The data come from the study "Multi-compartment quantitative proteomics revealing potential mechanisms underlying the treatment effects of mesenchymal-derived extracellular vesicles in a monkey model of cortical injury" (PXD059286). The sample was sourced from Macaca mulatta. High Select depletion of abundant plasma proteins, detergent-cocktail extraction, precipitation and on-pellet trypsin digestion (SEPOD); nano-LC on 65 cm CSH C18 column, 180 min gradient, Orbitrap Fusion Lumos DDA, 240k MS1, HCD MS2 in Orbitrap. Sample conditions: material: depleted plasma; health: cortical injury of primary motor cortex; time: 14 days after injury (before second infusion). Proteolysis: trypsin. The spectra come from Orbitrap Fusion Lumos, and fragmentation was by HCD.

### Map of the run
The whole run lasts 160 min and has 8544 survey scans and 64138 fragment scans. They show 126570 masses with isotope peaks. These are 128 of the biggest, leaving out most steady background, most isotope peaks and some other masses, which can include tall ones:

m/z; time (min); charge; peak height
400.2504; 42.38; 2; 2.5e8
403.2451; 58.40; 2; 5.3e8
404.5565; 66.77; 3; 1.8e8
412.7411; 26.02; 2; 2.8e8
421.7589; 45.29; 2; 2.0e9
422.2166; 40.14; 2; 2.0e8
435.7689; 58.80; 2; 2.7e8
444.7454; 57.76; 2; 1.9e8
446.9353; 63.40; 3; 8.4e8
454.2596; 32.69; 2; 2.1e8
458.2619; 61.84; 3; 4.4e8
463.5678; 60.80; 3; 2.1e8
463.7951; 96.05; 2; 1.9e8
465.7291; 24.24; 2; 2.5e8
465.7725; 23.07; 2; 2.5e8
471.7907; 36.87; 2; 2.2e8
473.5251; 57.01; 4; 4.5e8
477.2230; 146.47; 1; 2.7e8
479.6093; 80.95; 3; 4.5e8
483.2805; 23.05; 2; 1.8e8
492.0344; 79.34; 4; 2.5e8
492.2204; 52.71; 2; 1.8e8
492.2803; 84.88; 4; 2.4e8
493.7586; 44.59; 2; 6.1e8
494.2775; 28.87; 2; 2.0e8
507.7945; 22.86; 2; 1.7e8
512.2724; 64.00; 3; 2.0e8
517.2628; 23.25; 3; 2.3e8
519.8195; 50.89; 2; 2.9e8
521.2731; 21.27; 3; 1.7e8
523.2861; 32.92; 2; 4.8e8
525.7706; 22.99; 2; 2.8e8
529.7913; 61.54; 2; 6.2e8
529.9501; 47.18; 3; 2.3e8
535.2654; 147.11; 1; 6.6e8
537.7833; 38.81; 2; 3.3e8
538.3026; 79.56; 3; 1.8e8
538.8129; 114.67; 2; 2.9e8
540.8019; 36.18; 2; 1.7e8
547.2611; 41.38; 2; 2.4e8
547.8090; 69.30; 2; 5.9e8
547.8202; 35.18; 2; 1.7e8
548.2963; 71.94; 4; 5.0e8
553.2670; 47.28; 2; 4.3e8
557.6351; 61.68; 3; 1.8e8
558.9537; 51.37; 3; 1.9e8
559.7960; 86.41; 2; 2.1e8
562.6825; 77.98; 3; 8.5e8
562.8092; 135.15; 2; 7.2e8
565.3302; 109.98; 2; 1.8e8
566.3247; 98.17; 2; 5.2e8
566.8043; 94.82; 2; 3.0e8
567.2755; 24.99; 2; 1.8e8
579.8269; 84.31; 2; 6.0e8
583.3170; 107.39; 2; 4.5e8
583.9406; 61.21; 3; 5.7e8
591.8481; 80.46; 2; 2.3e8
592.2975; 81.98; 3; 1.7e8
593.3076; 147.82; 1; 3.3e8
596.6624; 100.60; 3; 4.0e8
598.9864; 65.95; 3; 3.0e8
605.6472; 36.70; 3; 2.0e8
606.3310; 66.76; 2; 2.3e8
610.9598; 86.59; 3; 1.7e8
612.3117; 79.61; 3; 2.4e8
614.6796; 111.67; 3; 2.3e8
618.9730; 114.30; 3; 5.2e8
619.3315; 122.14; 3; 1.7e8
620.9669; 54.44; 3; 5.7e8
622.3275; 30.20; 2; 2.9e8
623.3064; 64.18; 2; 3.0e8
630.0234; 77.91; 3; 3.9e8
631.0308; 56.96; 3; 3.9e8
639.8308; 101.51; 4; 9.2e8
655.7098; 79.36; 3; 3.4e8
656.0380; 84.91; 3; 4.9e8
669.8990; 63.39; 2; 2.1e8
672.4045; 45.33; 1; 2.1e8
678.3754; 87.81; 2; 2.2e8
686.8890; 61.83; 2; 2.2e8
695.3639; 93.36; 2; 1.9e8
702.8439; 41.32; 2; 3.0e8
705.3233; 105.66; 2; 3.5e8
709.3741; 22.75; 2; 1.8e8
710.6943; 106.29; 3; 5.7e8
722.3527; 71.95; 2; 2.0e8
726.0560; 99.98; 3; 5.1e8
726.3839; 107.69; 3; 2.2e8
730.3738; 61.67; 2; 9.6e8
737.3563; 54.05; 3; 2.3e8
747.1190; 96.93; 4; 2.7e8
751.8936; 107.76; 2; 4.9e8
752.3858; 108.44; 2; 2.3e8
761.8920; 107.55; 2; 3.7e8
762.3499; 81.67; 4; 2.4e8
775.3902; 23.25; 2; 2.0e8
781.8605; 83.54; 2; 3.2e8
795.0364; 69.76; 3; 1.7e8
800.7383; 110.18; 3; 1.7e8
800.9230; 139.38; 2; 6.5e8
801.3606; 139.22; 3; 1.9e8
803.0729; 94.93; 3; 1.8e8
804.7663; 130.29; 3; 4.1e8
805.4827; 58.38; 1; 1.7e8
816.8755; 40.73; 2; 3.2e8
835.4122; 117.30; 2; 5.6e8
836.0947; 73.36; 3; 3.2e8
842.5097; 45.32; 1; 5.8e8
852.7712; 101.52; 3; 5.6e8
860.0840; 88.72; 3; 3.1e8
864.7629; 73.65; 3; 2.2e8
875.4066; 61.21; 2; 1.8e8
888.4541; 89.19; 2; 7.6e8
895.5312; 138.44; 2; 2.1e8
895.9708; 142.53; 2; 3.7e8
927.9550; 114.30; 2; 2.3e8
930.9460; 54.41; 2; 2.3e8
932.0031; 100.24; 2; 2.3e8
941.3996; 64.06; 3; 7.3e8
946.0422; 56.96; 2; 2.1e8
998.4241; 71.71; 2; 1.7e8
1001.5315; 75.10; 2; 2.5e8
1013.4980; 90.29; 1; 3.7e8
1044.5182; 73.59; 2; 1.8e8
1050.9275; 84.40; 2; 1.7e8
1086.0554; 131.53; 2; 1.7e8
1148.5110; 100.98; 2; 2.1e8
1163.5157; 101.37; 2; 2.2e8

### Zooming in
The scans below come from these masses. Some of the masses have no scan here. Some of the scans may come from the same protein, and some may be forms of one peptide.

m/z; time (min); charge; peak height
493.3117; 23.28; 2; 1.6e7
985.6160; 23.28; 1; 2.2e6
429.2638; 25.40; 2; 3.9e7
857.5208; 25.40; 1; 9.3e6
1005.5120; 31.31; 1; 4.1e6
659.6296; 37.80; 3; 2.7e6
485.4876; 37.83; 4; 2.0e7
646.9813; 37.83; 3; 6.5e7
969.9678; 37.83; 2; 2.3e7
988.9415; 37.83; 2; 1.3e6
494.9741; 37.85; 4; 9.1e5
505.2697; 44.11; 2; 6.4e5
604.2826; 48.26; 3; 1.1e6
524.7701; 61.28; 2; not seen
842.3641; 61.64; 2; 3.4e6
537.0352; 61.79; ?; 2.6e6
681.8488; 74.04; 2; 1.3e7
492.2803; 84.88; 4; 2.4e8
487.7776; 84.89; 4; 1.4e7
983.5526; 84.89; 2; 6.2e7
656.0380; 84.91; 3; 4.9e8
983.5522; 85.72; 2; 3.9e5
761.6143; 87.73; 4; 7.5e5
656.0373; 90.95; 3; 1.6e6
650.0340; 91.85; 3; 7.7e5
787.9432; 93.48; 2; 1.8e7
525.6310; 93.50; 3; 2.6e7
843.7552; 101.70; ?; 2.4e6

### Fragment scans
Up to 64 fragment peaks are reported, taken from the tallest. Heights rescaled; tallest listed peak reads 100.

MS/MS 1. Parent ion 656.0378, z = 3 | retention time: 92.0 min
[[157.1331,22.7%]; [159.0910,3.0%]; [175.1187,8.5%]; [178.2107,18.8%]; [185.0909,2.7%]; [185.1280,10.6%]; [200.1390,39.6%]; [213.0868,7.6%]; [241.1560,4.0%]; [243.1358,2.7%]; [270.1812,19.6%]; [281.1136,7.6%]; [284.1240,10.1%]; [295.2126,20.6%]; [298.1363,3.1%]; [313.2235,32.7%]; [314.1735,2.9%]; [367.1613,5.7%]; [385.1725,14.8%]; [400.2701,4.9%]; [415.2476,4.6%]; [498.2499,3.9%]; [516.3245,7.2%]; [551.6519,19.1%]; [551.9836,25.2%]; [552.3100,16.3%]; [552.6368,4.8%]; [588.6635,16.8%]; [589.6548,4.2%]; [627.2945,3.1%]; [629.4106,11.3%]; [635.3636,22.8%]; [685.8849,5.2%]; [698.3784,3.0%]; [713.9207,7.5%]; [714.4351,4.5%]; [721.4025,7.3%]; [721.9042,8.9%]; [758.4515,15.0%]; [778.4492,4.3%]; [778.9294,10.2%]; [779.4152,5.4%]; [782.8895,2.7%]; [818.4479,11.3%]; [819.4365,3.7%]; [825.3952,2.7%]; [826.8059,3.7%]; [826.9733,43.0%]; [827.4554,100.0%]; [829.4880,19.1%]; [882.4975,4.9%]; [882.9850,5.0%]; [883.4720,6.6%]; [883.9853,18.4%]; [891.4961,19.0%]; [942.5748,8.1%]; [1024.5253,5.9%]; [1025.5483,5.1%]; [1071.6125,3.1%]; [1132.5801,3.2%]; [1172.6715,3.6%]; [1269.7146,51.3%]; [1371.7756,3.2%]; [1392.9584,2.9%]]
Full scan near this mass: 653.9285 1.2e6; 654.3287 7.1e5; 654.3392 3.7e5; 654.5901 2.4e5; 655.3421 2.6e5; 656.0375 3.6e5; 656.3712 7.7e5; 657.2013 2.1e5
Identified fragments: {"175.1187": "y1", "516.3245": "y4", "629.4106": "y5", "758.4515": "y6", "829.4880": "y7", "415.2476": "y7++", "942.5748": "y8", "1071.6125": "y9", "1172.6715": "y10", "1269.7146": "y11", "635.3636": "y11++", "685.8849": "y12++", "721.4025": "y13++", "883.9853": "y16++", "589.6548": "y16+++", "200.1390": "b2", "313.2235": "b3", "1024.5253": "b10", "295.2126": "b3-H2O", "157.1331": "internal LA-CO", "185.0909": "internal PD-CO", "185.1280": "internal LA", "213.0868": "internal PD", "243.1358": "internal EL", "284.1240": "internal PDA", "314.1735": "internal ELA", "385.1725": "internal PDAT", "721.9042": "y13++ isotope"}
Candidate: AKLPDATPTELAELVNKR (0.99)
Protein: Vitamin D-binding protein (GC, G7MT44)

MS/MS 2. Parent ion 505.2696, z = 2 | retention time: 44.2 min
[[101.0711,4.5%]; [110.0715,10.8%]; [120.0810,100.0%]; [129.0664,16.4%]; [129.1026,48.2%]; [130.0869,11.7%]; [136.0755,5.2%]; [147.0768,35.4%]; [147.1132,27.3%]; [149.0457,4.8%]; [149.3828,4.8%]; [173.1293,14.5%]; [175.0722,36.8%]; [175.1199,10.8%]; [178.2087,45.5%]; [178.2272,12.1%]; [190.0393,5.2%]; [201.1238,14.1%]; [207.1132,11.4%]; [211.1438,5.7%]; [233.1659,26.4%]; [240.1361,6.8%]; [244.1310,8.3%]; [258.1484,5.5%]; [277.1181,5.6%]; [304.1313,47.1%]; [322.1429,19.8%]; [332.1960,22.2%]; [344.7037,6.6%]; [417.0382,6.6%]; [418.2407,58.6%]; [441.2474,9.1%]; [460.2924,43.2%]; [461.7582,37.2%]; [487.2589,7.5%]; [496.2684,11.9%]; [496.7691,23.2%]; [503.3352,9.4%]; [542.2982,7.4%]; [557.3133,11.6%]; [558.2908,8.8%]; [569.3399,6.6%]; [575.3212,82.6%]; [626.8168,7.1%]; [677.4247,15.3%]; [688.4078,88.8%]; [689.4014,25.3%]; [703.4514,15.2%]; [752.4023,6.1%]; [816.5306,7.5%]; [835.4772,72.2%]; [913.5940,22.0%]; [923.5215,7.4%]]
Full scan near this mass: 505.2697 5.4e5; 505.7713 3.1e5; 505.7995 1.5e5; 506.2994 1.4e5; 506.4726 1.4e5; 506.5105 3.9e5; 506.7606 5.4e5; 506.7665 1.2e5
Identified fragments: {"147.1132": "y1", "332.1960": "y3", "460.2924": "y4", "575.3212": "y5", "688.4078": "y6", "344.7037": "y6++", "835.4772": "y7", "418.2407": "y7++", "461.7582": "y8++", "175.0722": "b2", "322.1429": "b3", "129.1026": "y1-H2O", "130.0869": "y1-NH3", "258.1484": "y2-NH3", "557.3133": "y5-H2O", "558.2908": "y5-NH3", "304.1313": "b3-H2O", "147.0768": "a2", "496.2684": "parent-H2O++", "244.1310": "internal DK", "101.0711": "imm Q", "120.0810": "imm F"}
Candidate: SSFIDKGQK (0.99)
Protein: Vitamin D-binding protein (GC, G7MT44)

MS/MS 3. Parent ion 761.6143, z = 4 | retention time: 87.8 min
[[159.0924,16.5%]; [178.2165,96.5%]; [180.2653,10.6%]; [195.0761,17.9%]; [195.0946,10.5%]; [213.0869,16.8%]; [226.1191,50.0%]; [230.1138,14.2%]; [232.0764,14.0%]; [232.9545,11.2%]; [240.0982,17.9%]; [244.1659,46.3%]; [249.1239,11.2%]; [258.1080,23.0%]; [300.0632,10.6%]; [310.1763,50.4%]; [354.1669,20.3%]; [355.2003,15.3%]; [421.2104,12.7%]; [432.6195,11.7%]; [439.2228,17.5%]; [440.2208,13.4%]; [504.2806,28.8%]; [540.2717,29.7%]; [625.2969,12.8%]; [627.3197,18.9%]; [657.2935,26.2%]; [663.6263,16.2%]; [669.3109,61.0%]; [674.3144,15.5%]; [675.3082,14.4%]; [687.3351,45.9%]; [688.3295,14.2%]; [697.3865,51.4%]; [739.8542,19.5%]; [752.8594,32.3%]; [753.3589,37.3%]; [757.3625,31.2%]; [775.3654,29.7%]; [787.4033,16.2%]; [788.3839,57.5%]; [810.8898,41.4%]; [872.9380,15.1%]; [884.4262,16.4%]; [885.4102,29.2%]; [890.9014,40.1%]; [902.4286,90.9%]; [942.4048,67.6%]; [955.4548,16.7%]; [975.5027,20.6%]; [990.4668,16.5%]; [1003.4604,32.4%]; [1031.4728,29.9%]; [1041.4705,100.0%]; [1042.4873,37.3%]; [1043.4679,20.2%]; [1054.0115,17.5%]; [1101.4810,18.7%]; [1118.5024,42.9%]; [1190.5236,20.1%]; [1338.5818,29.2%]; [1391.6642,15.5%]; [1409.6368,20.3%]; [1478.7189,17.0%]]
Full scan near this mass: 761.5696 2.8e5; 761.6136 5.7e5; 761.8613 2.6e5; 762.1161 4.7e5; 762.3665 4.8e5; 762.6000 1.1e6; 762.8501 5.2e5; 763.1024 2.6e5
Identified fragments: {"310.1763": "y2", "439.2228": "y3", "540.2717": "y4", "687.3351": "y5", "788.3839": "y6", "902.4286": "y7", "1031.4728": "y8", "1118.5024": "y9", "1338.5818": "y11", "1409.6368": "y12", "258.1080": "b2", "421.2104": "y3-H2O", "884.4262": "y7-H2O", "885.4102": "y7-NH3", "1101.4810": "y9-NH3", "1054.0115": "y18-NH3++", "240.0982": "b2-H2O", "354.1669": "b3-NH3", "440.2208": "b4-H2O", "674.3144": "b6-H2O", "675.3082": "b6-NH3", "787.4033": "b7-H2O", "872.9380": "b16-H2O++", "230.1138": "a2", "757.3625": "parent-NH3++++", "232.0764": "internal C(+57.02)A", "249.1239": "internal TF"}
Candidate: QELSSFIDKGQKLC(+57.02)AGYSENTFTEYK (0.90)
Protein: Vitamin D-binding protein (GC, G7MT44)
Probably mixed in: KLFDYC(+57.02)DVPQC(+57.02)AASSFDC(+57.02)GKPQVEPK (4+), giving y2 244.1659, b4 504.2806, y6 697.3865, b7 942.4048, b8 1041.4705, y12 1391.6642

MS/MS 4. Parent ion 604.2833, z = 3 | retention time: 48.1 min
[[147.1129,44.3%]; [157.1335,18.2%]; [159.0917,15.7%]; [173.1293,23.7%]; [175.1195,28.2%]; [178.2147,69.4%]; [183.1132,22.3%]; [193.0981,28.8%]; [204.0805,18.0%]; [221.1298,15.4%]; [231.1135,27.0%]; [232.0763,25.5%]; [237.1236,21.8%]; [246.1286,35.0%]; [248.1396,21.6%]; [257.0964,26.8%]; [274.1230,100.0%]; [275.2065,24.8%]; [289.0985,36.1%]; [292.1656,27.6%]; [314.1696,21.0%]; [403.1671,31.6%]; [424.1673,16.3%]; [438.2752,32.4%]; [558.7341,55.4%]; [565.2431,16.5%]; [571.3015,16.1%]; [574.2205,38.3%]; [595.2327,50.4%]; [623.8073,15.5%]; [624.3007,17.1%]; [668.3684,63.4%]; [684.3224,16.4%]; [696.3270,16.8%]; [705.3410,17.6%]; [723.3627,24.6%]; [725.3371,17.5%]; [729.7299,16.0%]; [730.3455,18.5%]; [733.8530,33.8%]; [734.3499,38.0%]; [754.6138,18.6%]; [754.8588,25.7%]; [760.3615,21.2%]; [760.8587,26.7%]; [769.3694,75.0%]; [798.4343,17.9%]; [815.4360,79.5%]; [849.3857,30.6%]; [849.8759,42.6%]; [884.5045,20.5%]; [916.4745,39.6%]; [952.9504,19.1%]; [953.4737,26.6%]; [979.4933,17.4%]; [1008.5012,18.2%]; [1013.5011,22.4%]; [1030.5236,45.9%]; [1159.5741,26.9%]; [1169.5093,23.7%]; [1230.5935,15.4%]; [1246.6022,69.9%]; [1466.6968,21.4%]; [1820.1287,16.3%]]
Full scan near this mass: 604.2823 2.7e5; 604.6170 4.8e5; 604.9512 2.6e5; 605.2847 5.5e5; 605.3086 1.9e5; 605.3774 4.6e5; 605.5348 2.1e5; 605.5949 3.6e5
Identified fragments: {"147.1129": "y1", "275.2065": "y2", "438.2752": "y3", "668.3684": "y5", "815.4360": "y6", "916.4745": "y7", "1030.5236": "y8", "1159.5741": "y9", "1246.6022": "y10", "623.8073": "y10++", "705.3410": "y11++", "1466.6968": "y12", "733.8530": "y12++", "769.3694": "y13++", "849.3857": "y14++", "274.1230": "b2", "565.2431": "b5", "1013.5011": "y8-NH3", "696.3270": "y11-H2O++", "725.3371": "y12-NH3++", "760.3615": "y13-H2O++", "760.8587": "y13-NH3++", "246.1286": "a2", "204.0805": "internal C(+57.02)A-CO", "232.0763": "internal C(+57.02)A", "289.0985": "internal C(+57.02)AG", "734.3499": "y12++ isotope"}
Candidate: LC(+57.02)AGYSENTFTEYKK (0.99)
Protein: Vitamin D-binding protein (GC, G7MT44)

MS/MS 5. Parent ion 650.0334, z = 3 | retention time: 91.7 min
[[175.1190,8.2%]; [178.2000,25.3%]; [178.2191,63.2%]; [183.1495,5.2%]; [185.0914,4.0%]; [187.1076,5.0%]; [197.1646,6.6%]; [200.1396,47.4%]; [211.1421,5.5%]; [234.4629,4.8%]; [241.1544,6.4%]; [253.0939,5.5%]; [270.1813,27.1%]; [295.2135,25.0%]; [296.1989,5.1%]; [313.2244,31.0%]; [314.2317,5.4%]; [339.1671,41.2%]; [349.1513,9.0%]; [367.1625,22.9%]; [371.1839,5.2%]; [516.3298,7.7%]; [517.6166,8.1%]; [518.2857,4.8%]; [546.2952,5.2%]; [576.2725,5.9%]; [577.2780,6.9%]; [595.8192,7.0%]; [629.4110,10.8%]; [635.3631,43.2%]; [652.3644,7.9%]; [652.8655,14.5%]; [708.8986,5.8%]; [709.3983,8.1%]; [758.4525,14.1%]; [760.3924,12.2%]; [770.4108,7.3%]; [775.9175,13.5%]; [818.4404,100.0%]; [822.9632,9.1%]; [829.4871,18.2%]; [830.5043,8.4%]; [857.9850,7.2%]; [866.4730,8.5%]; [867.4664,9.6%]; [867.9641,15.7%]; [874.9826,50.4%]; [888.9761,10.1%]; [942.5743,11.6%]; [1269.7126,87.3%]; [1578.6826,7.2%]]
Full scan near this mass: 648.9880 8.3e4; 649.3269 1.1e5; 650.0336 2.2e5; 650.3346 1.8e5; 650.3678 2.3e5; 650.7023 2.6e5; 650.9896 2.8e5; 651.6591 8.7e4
Against scan 1, the neutral mass is about 18.01 Da lighter. Recurring here: scan 1's y1, y4, y5, y6, y7, y8, y11 and y11++. Shifted by that mass, divided by the ion's charge: scan 1's y16++ to 874.9826.
Identified fragments: {"175.1190": "y1", "516.3298": "y4", "629.4110": "y5", "758.4525": "y6", "829.4871": "y7", "942.5743": "y8", "1269.7126": "y11", "635.3631": "y11++", "818.4404": "y15++", "874.9826": "y16++", "200.1396": "b2", "313.2244": "b3", "595.8192": "b12++", "866.4730": "y16-NH3++", "295.2135": "b3-H2O", "296.1989": "b3-NH3", "183.1495": "internal LP-CO", "211.1421": "internal LP", "367.1625": "internal PD(-18.01)AT"}
Candidate: AKLPD(-18.01)ATPTELAELVNKR (0.50); alternatively AKLPDAT(-18.01)PTELAELVNKR (0.35)
The fragments leave the site open.
Protein: Vitamin D-binding protein (GC, G7MT44)

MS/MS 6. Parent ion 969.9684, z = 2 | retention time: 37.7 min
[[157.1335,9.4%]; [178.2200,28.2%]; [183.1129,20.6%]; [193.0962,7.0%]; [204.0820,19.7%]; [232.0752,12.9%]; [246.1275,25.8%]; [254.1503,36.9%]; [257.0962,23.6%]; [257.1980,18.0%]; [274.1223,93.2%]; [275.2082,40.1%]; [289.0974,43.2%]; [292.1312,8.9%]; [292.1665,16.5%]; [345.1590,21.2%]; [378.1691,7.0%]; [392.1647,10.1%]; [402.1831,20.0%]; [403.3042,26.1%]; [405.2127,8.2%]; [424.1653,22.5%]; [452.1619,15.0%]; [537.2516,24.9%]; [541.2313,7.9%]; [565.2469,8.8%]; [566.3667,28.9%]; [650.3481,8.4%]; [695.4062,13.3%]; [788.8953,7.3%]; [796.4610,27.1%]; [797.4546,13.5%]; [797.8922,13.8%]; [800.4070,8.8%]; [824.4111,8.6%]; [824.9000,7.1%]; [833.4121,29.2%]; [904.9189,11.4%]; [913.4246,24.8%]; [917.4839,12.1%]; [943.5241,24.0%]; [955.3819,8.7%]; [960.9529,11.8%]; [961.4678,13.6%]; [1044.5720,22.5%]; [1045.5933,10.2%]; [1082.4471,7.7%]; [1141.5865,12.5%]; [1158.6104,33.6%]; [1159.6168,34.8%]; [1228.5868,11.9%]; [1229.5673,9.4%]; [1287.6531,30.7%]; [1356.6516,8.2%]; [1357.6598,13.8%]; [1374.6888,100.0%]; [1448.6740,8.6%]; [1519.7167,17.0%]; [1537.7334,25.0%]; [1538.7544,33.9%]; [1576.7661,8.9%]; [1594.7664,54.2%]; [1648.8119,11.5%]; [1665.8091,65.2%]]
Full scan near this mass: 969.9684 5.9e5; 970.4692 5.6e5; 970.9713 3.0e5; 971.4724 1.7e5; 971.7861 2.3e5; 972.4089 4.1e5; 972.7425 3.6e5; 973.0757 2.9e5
Compared with scan 4, this peptide measures about 128.09 Da heavier. Shared peaks include scan 4's b2, b5 and y2. Moved by the same mass: that scan's y3 to 566.3667 (y4 here), y5 to 796.4610 (y6 here), y6 to 943.5241 (y7 here), y7 to 1044.5720 (y8 here), y8 to 1158.6104 (y9 here).
Identified fragments: {"275.2082": "y2", "403.3042": "y3", "566.3667": "y4", "695.4062": "y5", "796.4610": "y6", "943.5241": "y7", "1044.5720": "y8", "1158.6104": "y9", "1287.6531": "y10", "1374.6888": "y11", "1537.7334": "y12", "1594.7664": "y13", "797.8922": "y13++", "1665.8091": "y14", "833.4121": "y14++", "913.4246": "y15++", "274.1223": "b2", "345.1590": "b3", "402.1831": "b4", "565.2469": "b5", "257.1980": "y2-H2O", "1141.5865": "y9-NH3", "1357.6598": "y11-NH3", "1576.7661": "y13-H2O", "788.8953": "y13-H2O++", "824.4111": "y14-H2O++", "824.9000": "y14-NH3++", "904.9189": "y15-NH3++", "246.1275": "a2", "537.2516": "a5", "960.9529": "parent-H2O++", "961.4678": "parent-NH3++", "204.0820": "internal C(+57.02)A-CO", "232.0752": "internal C(+57.02)A", "289.0974": "internal C(+57.02)AG", "292.1312": "internal AGY", "292.1665": "internal YK", "378.1691": "internal FTE", "452.1619": "internal C(+57.02)AGY", "541.2313": "internal FTEY", "1159.6168": "y9 isotope"}
Candidate: LC(+57.02)AGYSENTFTEYKKK (0.99)
Protein: Vitamin D-binding protein (GC, G7MT44)

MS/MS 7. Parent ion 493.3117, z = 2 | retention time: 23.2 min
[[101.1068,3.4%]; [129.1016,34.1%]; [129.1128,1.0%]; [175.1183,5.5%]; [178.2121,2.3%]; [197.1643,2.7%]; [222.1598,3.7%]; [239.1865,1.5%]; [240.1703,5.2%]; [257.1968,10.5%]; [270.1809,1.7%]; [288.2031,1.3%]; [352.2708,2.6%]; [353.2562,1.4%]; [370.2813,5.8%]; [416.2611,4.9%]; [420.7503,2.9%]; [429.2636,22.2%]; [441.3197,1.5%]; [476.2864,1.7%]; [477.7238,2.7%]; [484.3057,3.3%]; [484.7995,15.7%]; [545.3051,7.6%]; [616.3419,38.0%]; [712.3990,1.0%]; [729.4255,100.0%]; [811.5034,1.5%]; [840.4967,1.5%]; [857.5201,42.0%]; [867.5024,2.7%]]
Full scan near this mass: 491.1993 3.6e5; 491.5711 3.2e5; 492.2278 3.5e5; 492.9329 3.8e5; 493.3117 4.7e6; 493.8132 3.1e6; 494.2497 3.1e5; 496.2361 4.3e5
Identified fragments: {"175.1183": "y1", "288.2031": "y2", "416.2611": "y3", "545.3051": "y4", "616.3419": "y5", "729.4255": "y6", "857.5201": "y7", "429.2636": "y7++", "257.1968": "b2", "370.2813": "b3", "441.3197": "b4", "811.5034": "b7", "712.3990": "y6-NH3", "840.4967": "y7-NH3", "420.7503": "y7-NH3++", "239.1865": "b2-H2O", "240.1703": "b2-NH3", "352.2708": "b3-H2O", "353.2562": "b3-NH3", "101.1068": "a1", "484.3057": "parent-H2O++", "484.7995": "parent-NH3++", "129.1128": "imm R"}
Candidate: KKLAEQLR (0.99)
Protein: Vitamin D-binding protein (GC, G7MT44)

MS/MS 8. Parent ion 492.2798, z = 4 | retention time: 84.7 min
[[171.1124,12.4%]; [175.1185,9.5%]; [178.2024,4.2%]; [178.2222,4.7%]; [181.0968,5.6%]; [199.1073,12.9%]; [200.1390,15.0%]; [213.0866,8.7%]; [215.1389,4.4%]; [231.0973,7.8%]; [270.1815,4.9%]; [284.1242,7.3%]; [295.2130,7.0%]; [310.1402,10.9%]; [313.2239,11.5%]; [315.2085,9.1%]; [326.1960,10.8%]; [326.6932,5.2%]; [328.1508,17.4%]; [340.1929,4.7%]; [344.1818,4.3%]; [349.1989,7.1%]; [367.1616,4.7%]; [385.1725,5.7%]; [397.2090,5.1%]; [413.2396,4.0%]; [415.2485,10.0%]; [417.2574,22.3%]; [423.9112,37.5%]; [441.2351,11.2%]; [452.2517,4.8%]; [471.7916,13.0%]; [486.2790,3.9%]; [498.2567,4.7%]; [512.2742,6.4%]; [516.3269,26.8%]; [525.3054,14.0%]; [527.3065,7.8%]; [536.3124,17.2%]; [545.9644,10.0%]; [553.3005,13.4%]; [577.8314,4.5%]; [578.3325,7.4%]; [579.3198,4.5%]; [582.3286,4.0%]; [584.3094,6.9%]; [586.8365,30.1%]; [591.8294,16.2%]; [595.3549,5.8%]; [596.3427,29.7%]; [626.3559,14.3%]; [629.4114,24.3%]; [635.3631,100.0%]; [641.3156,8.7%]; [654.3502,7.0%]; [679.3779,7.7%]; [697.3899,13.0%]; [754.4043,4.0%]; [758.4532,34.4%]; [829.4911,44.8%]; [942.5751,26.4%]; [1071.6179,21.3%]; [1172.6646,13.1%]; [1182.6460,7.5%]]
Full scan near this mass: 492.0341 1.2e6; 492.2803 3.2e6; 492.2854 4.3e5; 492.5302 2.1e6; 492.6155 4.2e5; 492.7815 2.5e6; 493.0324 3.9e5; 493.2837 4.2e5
The same neutral mass as scan 1, at another charge, but 7 min earlier. The peaks in common include scan 1's y5, y6, y7, y7++, y8, y9, y10 and y11++.
Identified fragments: {"175.1185": "y1", "417.2574": "y3", "516.3269": "y4", "629.4114": "y5", "315.2085": "y5++", "758.4532": "y6", "829.4911": "y7", "415.2485": "y7++", "942.5751": "y8", "471.7916": "y8++", "1071.6179": "y9", "536.3124": "y9++", "1172.6646": "y10", "586.8365": "y10++", "635.3631": "y11++", "423.9112": "y11+++", "200.1390": "b2", "313.2239": "b3", "525.3054": "b5", "596.3427": "b6", "697.3899": "b7", "349.1989": "b7++", "527.3065": "y9-H2O++", "577.8314": "y10-H2O++", "626.3559": "y11-H2O++", "295.2130": "b3-H2O", "578.3325": "b6-H2O", "579.3198": "b6-NH3", "679.3779": "b7-H2O", "340.1929": "b7-H2O++", "171.1124": "internal TP-CO", "181.0968": "internal TP-H2O", "199.1073": "internal TP", "213.0866": "internal PD", "231.0973": "internal TE", "284.1242": "internal PDA", "310.1402": "internal PTE-H2O", "328.1508": "internal PTE", "344.1818": "internal TEL", "385.1725": "internal PDAT", "397.2090": "internal LPDA", "413.2396": "internal AELV", "441.2351": "internal PTEL", "512.2742": "internal PTELA", "641.3156": "internal PTELAE"}
Candidate: AKLPDATPTELAELVNKR (0.99)
Protein: Vitamin D-binding protein (GC, G7MT44)

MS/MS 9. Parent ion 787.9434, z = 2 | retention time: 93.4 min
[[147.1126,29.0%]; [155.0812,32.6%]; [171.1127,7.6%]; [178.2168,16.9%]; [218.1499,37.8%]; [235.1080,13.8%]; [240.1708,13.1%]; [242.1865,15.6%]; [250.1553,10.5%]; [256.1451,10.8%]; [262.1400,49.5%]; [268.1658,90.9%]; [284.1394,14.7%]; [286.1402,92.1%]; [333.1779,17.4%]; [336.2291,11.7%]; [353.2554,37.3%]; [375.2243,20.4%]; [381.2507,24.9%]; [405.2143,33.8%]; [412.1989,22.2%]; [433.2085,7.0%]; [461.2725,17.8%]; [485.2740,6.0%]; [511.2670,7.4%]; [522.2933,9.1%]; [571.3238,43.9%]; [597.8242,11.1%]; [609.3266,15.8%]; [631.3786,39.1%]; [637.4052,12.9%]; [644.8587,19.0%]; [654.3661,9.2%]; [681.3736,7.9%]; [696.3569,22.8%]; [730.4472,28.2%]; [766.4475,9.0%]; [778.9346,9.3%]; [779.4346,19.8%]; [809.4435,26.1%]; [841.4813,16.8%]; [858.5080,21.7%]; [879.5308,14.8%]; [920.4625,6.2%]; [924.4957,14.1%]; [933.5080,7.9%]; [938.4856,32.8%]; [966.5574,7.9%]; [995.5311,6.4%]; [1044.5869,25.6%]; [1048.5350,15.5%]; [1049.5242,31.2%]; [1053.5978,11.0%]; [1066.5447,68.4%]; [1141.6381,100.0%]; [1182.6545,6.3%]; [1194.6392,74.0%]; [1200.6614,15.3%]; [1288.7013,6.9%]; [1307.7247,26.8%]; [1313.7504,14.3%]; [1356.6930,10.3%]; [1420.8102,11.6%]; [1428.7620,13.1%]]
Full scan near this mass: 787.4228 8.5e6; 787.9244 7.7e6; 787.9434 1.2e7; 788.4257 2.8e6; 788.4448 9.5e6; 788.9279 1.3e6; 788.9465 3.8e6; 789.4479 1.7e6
Identified fragments: {"147.1126": "y1", "262.1400": "y2", "375.2243": "y3", "522.2933": "y4", "609.3266": "y5", "696.3569": "y6", "809.4435": "y7", "938.4856": "y8", "1066.5447": "y9", "1194.6392": "y10", "597.8242": "y10++", "1307.7247": "y11", "654.3661": "y11++", "1420.8102": "y12", "155.0812": "b2", "268.1658": "b3", "381.2507": "b4", "637.4052": "b6", "766.4475": "b7", "879.5308": "b8", "966.5574": "b9", "1053.5978": "b10", "1200.6614": "b11", "1313.7504": "b12", "1048.5350": "y9-H2O", "1049.5242": "y9-NH3", "250.1553": "b3-H2O", "1182.6545": "b11-H2O", "240.1708": "a3", "353.2554": "a4", "778.9346": "parent-H2O++", "779.4346": "parent-NH3++", "235.1080": "internal SF", "242.1865": "internal LK"}
Candidate: GPLLKQELSSFIDK (0.99)
Protein: Vitamin D-binding protein (GC, G7MT44)
Probably mixed in: LGDFPWQVGIKDAK (2+), giving b2 171.1127, y2 218.1499, b3 286.1402, y3 333.1779, b4 433.2085, y4 461.2725, y6 631.3786, y7 730.4472, y8 858.5080, y9 1044.5869, y10 1141.6381, y11 1288.7013, b12 1356.6930

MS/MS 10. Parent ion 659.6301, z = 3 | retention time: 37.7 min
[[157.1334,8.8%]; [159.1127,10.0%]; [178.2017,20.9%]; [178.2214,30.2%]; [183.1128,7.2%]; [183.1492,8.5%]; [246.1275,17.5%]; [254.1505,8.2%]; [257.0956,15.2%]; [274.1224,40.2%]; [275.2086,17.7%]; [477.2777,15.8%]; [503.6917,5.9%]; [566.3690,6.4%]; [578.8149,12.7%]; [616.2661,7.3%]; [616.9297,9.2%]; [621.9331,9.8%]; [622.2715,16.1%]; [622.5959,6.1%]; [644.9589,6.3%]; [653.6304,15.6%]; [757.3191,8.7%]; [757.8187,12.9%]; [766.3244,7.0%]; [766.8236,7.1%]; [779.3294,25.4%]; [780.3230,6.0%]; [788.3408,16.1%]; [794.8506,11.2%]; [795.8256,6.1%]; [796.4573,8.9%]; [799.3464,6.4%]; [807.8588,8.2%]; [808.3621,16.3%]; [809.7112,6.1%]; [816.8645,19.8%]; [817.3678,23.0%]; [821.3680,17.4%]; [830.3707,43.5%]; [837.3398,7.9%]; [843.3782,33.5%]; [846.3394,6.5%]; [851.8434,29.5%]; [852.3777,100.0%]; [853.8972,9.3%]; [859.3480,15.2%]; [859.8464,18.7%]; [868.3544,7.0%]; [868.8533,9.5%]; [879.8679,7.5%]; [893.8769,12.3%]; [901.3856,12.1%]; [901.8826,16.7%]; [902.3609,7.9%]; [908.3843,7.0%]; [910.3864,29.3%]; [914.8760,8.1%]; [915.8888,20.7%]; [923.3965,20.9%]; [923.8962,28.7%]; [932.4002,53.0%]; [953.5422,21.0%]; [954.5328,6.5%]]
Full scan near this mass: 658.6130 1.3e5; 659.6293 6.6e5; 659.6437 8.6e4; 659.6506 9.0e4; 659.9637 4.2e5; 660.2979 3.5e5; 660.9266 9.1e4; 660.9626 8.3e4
Against scan 6, the neutral mass is about 37.95 Da heavier. Shared peaks include scan 6's b2, y2, y4 and y6. Moved by the same mass, divided by the ion's charge: that scan's y13++ to 816.8645, y14++ to 852.3777, y15++ to 932.4002.
Identified fragments: {"275.2086": "y2", "566.3690": "y4", "796.4573": "y6", "816.8645": "y13++", "852.3777": "y14++", "932.4002": "y15++", "621.9331": "y15+++", "274.1224": "b2", "851.8434": "b14++", "915.8888": "b15++", "807.8588": "y13-H2O++", "843.3782": "y14-H2O++", "923.3965": "y15-H2O++", "923.8962": "y15-NH3++", "246.1275": "a2", "653.6304": "parent-H2O+++", "622.2715": "y15+++ isotope", "817.3678": "y13++ isotope"}
Candidate: LC(+57.02)AGYSENTFTEYKKK, carrying a calcium ion in place of two protons (+37.947 Da) at an undetermined site (0.90)
Protein: Vitamin D-binding protein (GC, G7MT44)

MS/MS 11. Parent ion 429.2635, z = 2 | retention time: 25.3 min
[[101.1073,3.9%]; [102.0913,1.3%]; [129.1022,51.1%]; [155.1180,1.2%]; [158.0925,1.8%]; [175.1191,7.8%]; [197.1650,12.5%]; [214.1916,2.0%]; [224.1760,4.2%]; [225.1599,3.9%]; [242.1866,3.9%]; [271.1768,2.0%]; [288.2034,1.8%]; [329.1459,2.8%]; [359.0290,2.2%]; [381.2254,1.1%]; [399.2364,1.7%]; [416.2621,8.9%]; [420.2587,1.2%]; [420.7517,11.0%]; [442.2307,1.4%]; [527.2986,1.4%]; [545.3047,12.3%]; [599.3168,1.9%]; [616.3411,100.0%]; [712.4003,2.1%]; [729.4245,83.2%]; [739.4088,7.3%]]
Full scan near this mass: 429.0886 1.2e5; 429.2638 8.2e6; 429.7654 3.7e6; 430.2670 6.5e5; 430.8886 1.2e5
Relative to scan 7, the neutral mass is about 128.10 Da lighter. The peaks in common include scan 7's y1, y2, y3, y4, y5 and y6. Moved by the same mass: scan 7's b3 to 242.1866 (b2 here).
Identified fragments: {"175.1191": "y1", "288.2034": "y2", "416.2621": "y3", "545.3047": "y4", "616.3411": "y5", "729.4245": "y6", "242.1866": "b2", "158.0925": "y1-NH3", "271.1768": "y2-NH3", "399.2364": "y3-NH3", "527.2986": "y4-H2O", "599.3168": "y5-NH3", "712.4003": "y6-NH3", "224.1760": "b2-H2O", "225.1599": "b2-NH3", "101.1073": "a1", "214.1916": "a2", "420.2587": "parent-H2O++", "420.7517": "parent-NH3++", "329.1459": "internal AEQ", "442.2307": "internal LAEQ"}
Candidate: KLAEQLR (0.99)
Protein: Vitamin D-binding protein (GC, G7MT44)

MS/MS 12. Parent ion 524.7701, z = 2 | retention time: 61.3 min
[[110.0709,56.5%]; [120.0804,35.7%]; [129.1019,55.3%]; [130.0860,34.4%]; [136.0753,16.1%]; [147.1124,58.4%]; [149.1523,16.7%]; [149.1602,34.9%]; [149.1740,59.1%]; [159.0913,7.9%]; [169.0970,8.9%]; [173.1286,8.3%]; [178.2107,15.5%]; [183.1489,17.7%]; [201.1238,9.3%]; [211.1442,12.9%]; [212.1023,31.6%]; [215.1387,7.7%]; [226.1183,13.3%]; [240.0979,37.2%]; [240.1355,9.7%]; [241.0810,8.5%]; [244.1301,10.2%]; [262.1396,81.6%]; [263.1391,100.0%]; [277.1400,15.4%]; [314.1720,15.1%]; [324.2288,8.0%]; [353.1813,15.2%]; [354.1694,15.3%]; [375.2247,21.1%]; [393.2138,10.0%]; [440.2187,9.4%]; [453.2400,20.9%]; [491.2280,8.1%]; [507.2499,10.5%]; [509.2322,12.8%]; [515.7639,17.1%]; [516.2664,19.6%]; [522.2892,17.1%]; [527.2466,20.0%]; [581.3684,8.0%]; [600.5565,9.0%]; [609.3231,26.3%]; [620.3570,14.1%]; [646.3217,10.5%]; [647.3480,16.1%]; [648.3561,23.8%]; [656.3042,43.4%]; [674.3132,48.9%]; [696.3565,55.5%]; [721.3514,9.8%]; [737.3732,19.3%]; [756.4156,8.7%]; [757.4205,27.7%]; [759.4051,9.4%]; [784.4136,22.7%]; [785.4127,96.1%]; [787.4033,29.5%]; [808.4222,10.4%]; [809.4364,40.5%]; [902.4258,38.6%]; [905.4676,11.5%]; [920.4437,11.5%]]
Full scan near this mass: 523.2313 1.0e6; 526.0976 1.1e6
Compared with scan 9, this peptide measures about 526.35 Da lighter. The peaks in common include that scan's y1, y2, y3, y4, y5, y6 and y7. Shifted by that mass: that scan's b7 to 240.0979 (b2 here), b8 to 353.1813 (b3 here), b9 to 440.2187 (b4 here), b10 to 527.2466 (b5 here), b11 to 674.3132 (b6 here).
Identified fragments: {"147.1124": "y1", "262.1396": "y2", "375.2247": "y3", "522.2892": "y4", "609.3231": "y5", "696.3565": "y6", "809.4364": "y7", "240.0979": "b2", "353.1813": "b3", "440.2187": "b4", "527.2466": "b5", "674.3132": "b6", "787.4033": "b7", "902.4258": "b8", "129.1019": "y1-H2O", "130.0860": "y1-NH3", "244.1301": "y2-H2O", "509.2322": "b5-H2O", "656.3042": "b6-H2O", "212.1023": "a2", "646.3217": "a6", "759.4051": "a7", "515.7639": "parent-H2O++", "173.1286": "internal LS-CO", "201.1238": "internal LS", "120.0804": "imm F", "516.2664": "parent-H2O++ isotope"}
Candidate: QE(-18.01)LSSFIDK (0.85)
Protein: Vitamin D-binding protein (GC, G7MT44)

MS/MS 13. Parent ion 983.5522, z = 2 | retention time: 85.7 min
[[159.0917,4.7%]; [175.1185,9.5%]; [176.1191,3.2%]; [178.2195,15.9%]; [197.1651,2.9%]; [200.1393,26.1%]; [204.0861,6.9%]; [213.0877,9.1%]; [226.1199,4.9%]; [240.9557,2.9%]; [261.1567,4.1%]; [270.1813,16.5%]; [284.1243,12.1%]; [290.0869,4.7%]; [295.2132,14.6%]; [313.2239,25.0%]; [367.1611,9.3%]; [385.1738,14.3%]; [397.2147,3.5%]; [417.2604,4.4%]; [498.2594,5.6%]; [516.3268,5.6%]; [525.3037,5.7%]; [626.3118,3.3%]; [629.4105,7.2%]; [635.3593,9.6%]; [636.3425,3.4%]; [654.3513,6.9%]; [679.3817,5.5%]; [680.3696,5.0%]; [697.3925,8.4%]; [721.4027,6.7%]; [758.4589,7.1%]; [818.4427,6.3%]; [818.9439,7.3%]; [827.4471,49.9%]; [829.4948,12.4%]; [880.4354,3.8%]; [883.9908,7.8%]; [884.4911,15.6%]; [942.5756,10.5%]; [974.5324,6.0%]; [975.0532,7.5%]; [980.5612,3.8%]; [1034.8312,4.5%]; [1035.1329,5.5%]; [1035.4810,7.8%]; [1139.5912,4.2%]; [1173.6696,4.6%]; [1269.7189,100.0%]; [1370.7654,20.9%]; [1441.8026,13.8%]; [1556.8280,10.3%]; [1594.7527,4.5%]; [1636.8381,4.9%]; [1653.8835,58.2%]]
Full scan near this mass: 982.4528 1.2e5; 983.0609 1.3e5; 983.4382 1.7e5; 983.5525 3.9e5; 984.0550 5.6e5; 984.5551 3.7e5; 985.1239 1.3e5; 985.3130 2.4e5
Same neutral mass as scan 8, at another charge. The peaks in common include that scan's y1, y3, y4, y5, y6, y7, y8 and y11++.
Identified fragments: {"175.1185": "y1", "417.2604": "y3", "516.3268": "y4", "629.4105": "y5", "758.4589": "y6", "829.4948": "y7", "942.5756": "y8", "1269.7189": "y11", "635.3593": "y11++", "1370.7654": "y12", "1441.8026": "y13", "721.4027": "y13++", "1556.8280": "y14", "1653.8835": "y15", "827.4471": "y15++", "883.9908": "y16++", "200.1393": "b2", "313.2239": "b3", "525.3037": "b5", "697.3925": "b7", "1636.8381": "y15-NH3", "818.4427": "y15-H2O++", "295.2132": "b3-H2O", "679.3817": "b7-H2O", "680.3696": "b7-NH3", "213.0877": "internal PD", "284.1243": "internal PDA", "385.1738": "internal PDAT", "818.9439": "y15-H2O++ isotope", "884.4911": "y16++ isotope"}
Candidate: AKLPDATPTELAELVNKR (0.99)
Protein: Vitamin D-binding protein (GC, G7MT44)

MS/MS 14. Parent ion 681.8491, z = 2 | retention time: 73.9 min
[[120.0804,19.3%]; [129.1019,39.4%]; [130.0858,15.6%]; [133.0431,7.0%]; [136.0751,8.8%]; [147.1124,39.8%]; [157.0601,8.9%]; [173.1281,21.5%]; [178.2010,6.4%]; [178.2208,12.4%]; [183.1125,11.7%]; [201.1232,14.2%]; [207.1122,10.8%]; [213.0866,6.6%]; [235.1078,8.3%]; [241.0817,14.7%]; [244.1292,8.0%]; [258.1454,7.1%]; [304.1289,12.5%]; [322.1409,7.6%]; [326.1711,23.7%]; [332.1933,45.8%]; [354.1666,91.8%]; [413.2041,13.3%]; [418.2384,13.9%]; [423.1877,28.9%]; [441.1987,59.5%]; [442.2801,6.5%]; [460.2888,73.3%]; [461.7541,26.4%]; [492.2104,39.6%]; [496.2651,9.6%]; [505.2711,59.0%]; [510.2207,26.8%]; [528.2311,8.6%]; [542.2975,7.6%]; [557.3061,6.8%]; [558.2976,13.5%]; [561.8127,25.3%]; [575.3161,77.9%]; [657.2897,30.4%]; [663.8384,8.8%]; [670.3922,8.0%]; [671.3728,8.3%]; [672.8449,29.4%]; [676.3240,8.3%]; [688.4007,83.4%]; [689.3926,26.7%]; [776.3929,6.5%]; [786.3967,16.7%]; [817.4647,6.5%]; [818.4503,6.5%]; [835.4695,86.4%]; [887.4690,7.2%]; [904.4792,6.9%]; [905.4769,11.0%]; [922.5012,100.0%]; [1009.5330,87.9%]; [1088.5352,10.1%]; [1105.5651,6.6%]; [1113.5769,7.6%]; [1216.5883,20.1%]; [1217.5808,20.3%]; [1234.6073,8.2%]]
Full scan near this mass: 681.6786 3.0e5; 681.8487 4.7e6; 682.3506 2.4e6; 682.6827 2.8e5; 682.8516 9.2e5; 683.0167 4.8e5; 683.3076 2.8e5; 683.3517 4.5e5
Relative to scan 2, the neutral mass is about 353.16 Da heavier. Shared peaks include scan 2's y1, y3, y4, y5, y6, y7, y7++ and y8++. Moved by the same mass: scan 2's b2 to 528.2311 (b5 here).
Identified fragments: {"147.1124": "y1", "332.1933": "y3", "460.2888": "y4", "575.3161": "y5", "688.4007": "y6", "835.4695": "y7", "418.2384": "y7++", "922.5012": "y8", "461.7541": "y8++", "1009.5330": "y9", "505.2711": "y9++", "561.8127": "y10++", "241.0817": "b2", "354.1666": "b3", "441.1987": "b4", "528.2311": "b5", "1088.5352": "b10", "1216.5883": "b11", "129.1019": "y1-H2O", "130.0858": "y1-NH3", "258.1454": "y2-NH3", "442.2801": "y4-H2O", "557.3061": "y5-H2O", "670.3922": "y6-H2O", "671.3728": "y6-NH3", "817.4647": "y7-H2O", "818.4503": "y7-NH3", "905.4769": "y8-NH3", "496.2651": "y9-H2O++", "423.1877": "b4-H2O", "510.2207": "b5-H2O", "657.2897": "b6-H2O", "213.0866": "a2", "326.1711": "a3", "413.2041": "a4", "672.8449": "parent-H2O++", "173.1281": "internal LS-CO", "183.1125": "internal LS-H2O", "201.1232": "internal LS", "207.1122": "internal SF-CO", "235.1078": "internal SF", "244.1292": "internal DK", "304.1289": "internal SSF-H2O", "322.1409": "internal SSF", "120.0804": "imm F"}
Candidate: (-17.03)-QELSSFIDKGQK (0.99)
Protein: Vitamin D-binding protein (GC, G7MT44)

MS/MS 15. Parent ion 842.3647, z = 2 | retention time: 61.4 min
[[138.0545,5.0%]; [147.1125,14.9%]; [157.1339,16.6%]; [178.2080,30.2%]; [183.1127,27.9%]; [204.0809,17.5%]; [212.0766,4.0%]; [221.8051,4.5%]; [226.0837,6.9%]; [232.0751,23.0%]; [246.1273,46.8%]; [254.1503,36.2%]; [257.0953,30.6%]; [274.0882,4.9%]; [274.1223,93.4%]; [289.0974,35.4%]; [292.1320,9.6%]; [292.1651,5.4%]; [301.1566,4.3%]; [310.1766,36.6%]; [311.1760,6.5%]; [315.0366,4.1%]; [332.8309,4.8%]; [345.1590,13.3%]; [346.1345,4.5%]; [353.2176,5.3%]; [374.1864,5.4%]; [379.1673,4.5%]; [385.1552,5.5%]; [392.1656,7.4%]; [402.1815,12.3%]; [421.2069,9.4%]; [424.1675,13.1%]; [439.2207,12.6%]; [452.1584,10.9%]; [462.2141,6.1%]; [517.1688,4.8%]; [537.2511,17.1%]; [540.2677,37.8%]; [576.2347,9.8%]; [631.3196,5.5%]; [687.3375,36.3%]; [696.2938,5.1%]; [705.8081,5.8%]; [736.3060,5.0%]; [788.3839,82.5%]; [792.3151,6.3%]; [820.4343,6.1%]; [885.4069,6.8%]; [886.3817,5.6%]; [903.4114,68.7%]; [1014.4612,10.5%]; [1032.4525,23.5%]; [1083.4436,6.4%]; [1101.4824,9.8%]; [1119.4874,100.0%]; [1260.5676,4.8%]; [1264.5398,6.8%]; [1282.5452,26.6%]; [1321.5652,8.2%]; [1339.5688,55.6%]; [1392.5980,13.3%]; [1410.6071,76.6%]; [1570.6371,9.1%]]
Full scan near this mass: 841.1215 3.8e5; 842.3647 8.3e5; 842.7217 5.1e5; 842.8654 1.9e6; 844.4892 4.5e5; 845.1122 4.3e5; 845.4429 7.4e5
Against scan 4, this peptide measures about 127.11 Da lighter. The peaks in common include scan 4's b2 and y1. Moved by the same mass, divided by the ion's charge: scan 4's y8 to 903.4114 (y7 here), y9 to 1032.4525 (y8 here), y10 to 1119.4874 (y9 here), y12 to 1339.5688 (y11 here), y13++ to 705.8081 (y12++ here).
Identified fragments: {"147.1125": "y1", "310.1766": "y2", "439.2207": "y3", "540.2677": "y4", "687.3375": "y5", "788.3839": "y6", "903.4114": "y7", "1032.4525": "y8", "1119.4874": "y9", "1282.5452": "y10", "1339.5688": "y11", "1410.6071": "y12", "705.8081": "y12++", "1570.6371": "y13", "274.1223": "b2", "345.1590": "b3", "402.1815": "b4", "292.1651": "y2-H2O", "421.2069": "y3-H2O", "885.4069": "y7-H2O", "886.3817": "y7-NH3", "1101.4824": "y9-H2O", "1264.5398": "y10-H2O", "1321.5652": "y11-H2O", "1392.5980": "y12-H2O", "246.1273": "a2", "374.1864": "a4", "204.0809": "internal C(+57.02)A-CO", "232.0751": "internal C(+57.02)A", "289.0974": "internal C(+57.02)AG", "292.1320": "internal AGY", "452.1584": "internal C(+57.02)AGY"}
Candidate: LC(+57.02)AGYSEN(+0.98)TFTEYK (0.99)
Protein: Vitamin D-binding protein (GC, G7MT44)

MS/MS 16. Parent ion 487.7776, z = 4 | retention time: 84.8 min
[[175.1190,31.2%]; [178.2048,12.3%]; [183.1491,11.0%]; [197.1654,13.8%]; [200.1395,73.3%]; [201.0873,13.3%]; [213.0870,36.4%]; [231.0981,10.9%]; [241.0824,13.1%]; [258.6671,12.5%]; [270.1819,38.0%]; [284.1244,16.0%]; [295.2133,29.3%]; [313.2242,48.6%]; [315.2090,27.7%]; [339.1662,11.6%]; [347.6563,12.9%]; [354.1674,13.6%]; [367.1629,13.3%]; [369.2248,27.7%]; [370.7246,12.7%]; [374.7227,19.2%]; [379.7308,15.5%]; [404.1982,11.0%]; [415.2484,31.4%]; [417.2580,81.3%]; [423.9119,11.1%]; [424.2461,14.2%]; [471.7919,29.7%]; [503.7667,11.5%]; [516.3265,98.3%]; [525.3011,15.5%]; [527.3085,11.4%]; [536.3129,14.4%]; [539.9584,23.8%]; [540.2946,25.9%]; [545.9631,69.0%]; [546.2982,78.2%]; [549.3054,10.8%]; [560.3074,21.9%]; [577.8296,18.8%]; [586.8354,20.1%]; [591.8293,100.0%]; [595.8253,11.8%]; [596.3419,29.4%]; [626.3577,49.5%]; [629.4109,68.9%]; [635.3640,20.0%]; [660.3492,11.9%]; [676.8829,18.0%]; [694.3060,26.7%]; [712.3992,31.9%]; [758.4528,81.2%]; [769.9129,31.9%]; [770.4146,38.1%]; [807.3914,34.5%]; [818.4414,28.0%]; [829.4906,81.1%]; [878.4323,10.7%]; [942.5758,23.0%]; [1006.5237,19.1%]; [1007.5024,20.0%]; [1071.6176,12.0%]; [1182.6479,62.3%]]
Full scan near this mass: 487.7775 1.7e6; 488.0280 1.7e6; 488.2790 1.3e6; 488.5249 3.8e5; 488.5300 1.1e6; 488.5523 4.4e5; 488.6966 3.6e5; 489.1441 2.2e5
Against scan 13, this peptide measures about 18.01 Da lighter. Recurring here: that scan's b5, y1, y3, y4, y5, y6, y7 and y8. Moved by the same mass, divided by the ion's charge: that scan's y11++ to 626.3577, y13++ to 712.3992, y15++ to 818.4414.
Identified fragments: {"175.1190": "y1", "417.2580": "y3", "516.3265": "y4", "258.6671": "y4++", "629.4109": "y5", "315.2090": "y5++", "758.4528": "y6", "379.7308": "y6++", "829.4906": "y7", "415.2484": "y7++", "942.5758": "y8", "471.7919": "y8++", "1071.6176": "y9", "536.3129": "y9++", "577.8296": "y10++", "626.3577": "y11++", "676.8829": "y12++", "712.3992": "y13++", "769.9129": "y14++", "818.4414": "y15++", "545.9631": "y15+++", "200.1395": "b2", "313.2242": "b3", "525.3011": "b5", "596.3419": "b6", "1006.5237": "b10", "503.7667": "b10++", "560.3074": "b11++", "595.8253": "b12++", "660.3492": "b13++", "370.7246": "y6-H2O++", "527.3085": "y9-H2O++", "295.2133": "b3-H2O", "201.0873": "internal AE", "213.0870": "internal PD", "284.1244": "internal PDA", "546.2982": "y15+++ isotope", "770.4146": "y14++ isotope"}
Candidate: AKLPDATPT(-18.01)ELAELVNKR (0.55); alternatively AKLPDAT(-18.01)PTELAELVNKR (0.30)
The fragments leave the site open.
Protein: Vitamin D-binding protein (GC, G7MT44)

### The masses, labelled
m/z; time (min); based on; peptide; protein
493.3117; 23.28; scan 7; KKLAEQLR; Vitamin D-binding protein (G7MT44)
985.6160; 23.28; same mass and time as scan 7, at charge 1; KKLAEQLR; Vitamin D-binding protein (G7MT44)
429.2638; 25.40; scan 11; KLAEQLR; Vitamin D-binding protein (G7MT44)
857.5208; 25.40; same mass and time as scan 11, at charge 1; KLAEQLR; Vitamin D-binding protein (G7MT44)
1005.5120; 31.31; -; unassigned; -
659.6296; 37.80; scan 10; LC(+57.02)AGYSENTFTEYKKK with a calcium ion in place of two protons (+37.947 Da) (unlocalised); Vitamin D-binding protein (G7MT44)
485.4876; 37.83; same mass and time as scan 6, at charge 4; LC(+57.02)AGYSENTFTEYKKK; Vitamin D-binding protein (G7MT44)
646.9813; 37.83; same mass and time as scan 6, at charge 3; LC(+57.02)AGYSENTFTEYKKK; Vitamin D-binding protein (G7MT44)
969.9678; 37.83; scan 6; LC(+57.02)AGYSENTFTEYKKK; Vitamin D-binding protein (G7MT44)
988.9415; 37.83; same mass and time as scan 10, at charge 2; LC(+57.02)AGYSENTFTEYKKK + a calcium ion in place of two protons (+37.947 Da) (site open); Vitamin D-binding protein (G7MT44)
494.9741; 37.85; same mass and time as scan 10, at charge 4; LC(+57.02)AGYSENTFTEYKKK and a calcium ion in place of two protons (+37.947 Da), position not fixed by the fragments; Vitamin D-binding protein (G7MT44)
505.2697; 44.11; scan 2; SSFIDKGQK; Vitamin D-binding protein (G7MT44)
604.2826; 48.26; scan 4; LC(+57.02)AGYSENTFTEYKK; Vitamin D-binding protein (G7MT44)
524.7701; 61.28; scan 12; QE(-18.01)LSSFIDK; Vitamin D-binding protein (G7MT44)
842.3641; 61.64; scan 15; LC(+57.02)AGYSEN(+0.98)TFTEYK; Vitamin D-binding protein (G7MT44)
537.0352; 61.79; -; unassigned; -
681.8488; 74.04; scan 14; (-17.03)-QELSSFIDKGQK; Vitamin D-binding protein (G7MT44)
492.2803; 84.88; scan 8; AKLPDATPTELAELVNKR; Vitamin D-binding protein (G7MT44)
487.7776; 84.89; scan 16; AKLPDATPT(-18.01)ELAELVNKR (site uncertain); Vitamin D-binding protein (G7MT44)
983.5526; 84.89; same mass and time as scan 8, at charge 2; AKLPDATPTELAELVNKR; Vitamin D-binding protein (G7MT44)
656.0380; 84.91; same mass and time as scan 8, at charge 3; AKLPDATPTELAELVNKR; Vitamin D-binding protein (G7MT44)
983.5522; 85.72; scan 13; AKLPDATPTELAELVNKR; Vitamin D-binding protein (G7MT44)
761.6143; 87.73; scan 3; QELSSFIDKGQKLC(+57.02)AGYSENTFTEYK; Vitamin D-binding protein (G7MT44)
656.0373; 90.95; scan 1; AKLPDATPTELAELVNKR; Vitamin D-binding protein (G7MT44)
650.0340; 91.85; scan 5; AKLPD(-18.01)ATPTELAELVNKR (site uncertain); Vitamin D-binding protein (G7MT44)
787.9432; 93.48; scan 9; GPLLKQELSSFIDK; Vitamin D-binding protein (G7MT44)
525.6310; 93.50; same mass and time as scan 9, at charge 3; GPLLKQELSSFIDK; Vitamin D-binding protein (G7MT44)
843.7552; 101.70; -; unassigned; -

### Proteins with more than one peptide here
- Scans 1, 2, 3, 4, 5, 6, 7, 8, 9, 10, 11, 12, 13, 14, 15 and 16: 11 peptides of Vitamin D-binding protein (GC, G7MT44). These scans cover residues 405-461 of its 490 residues.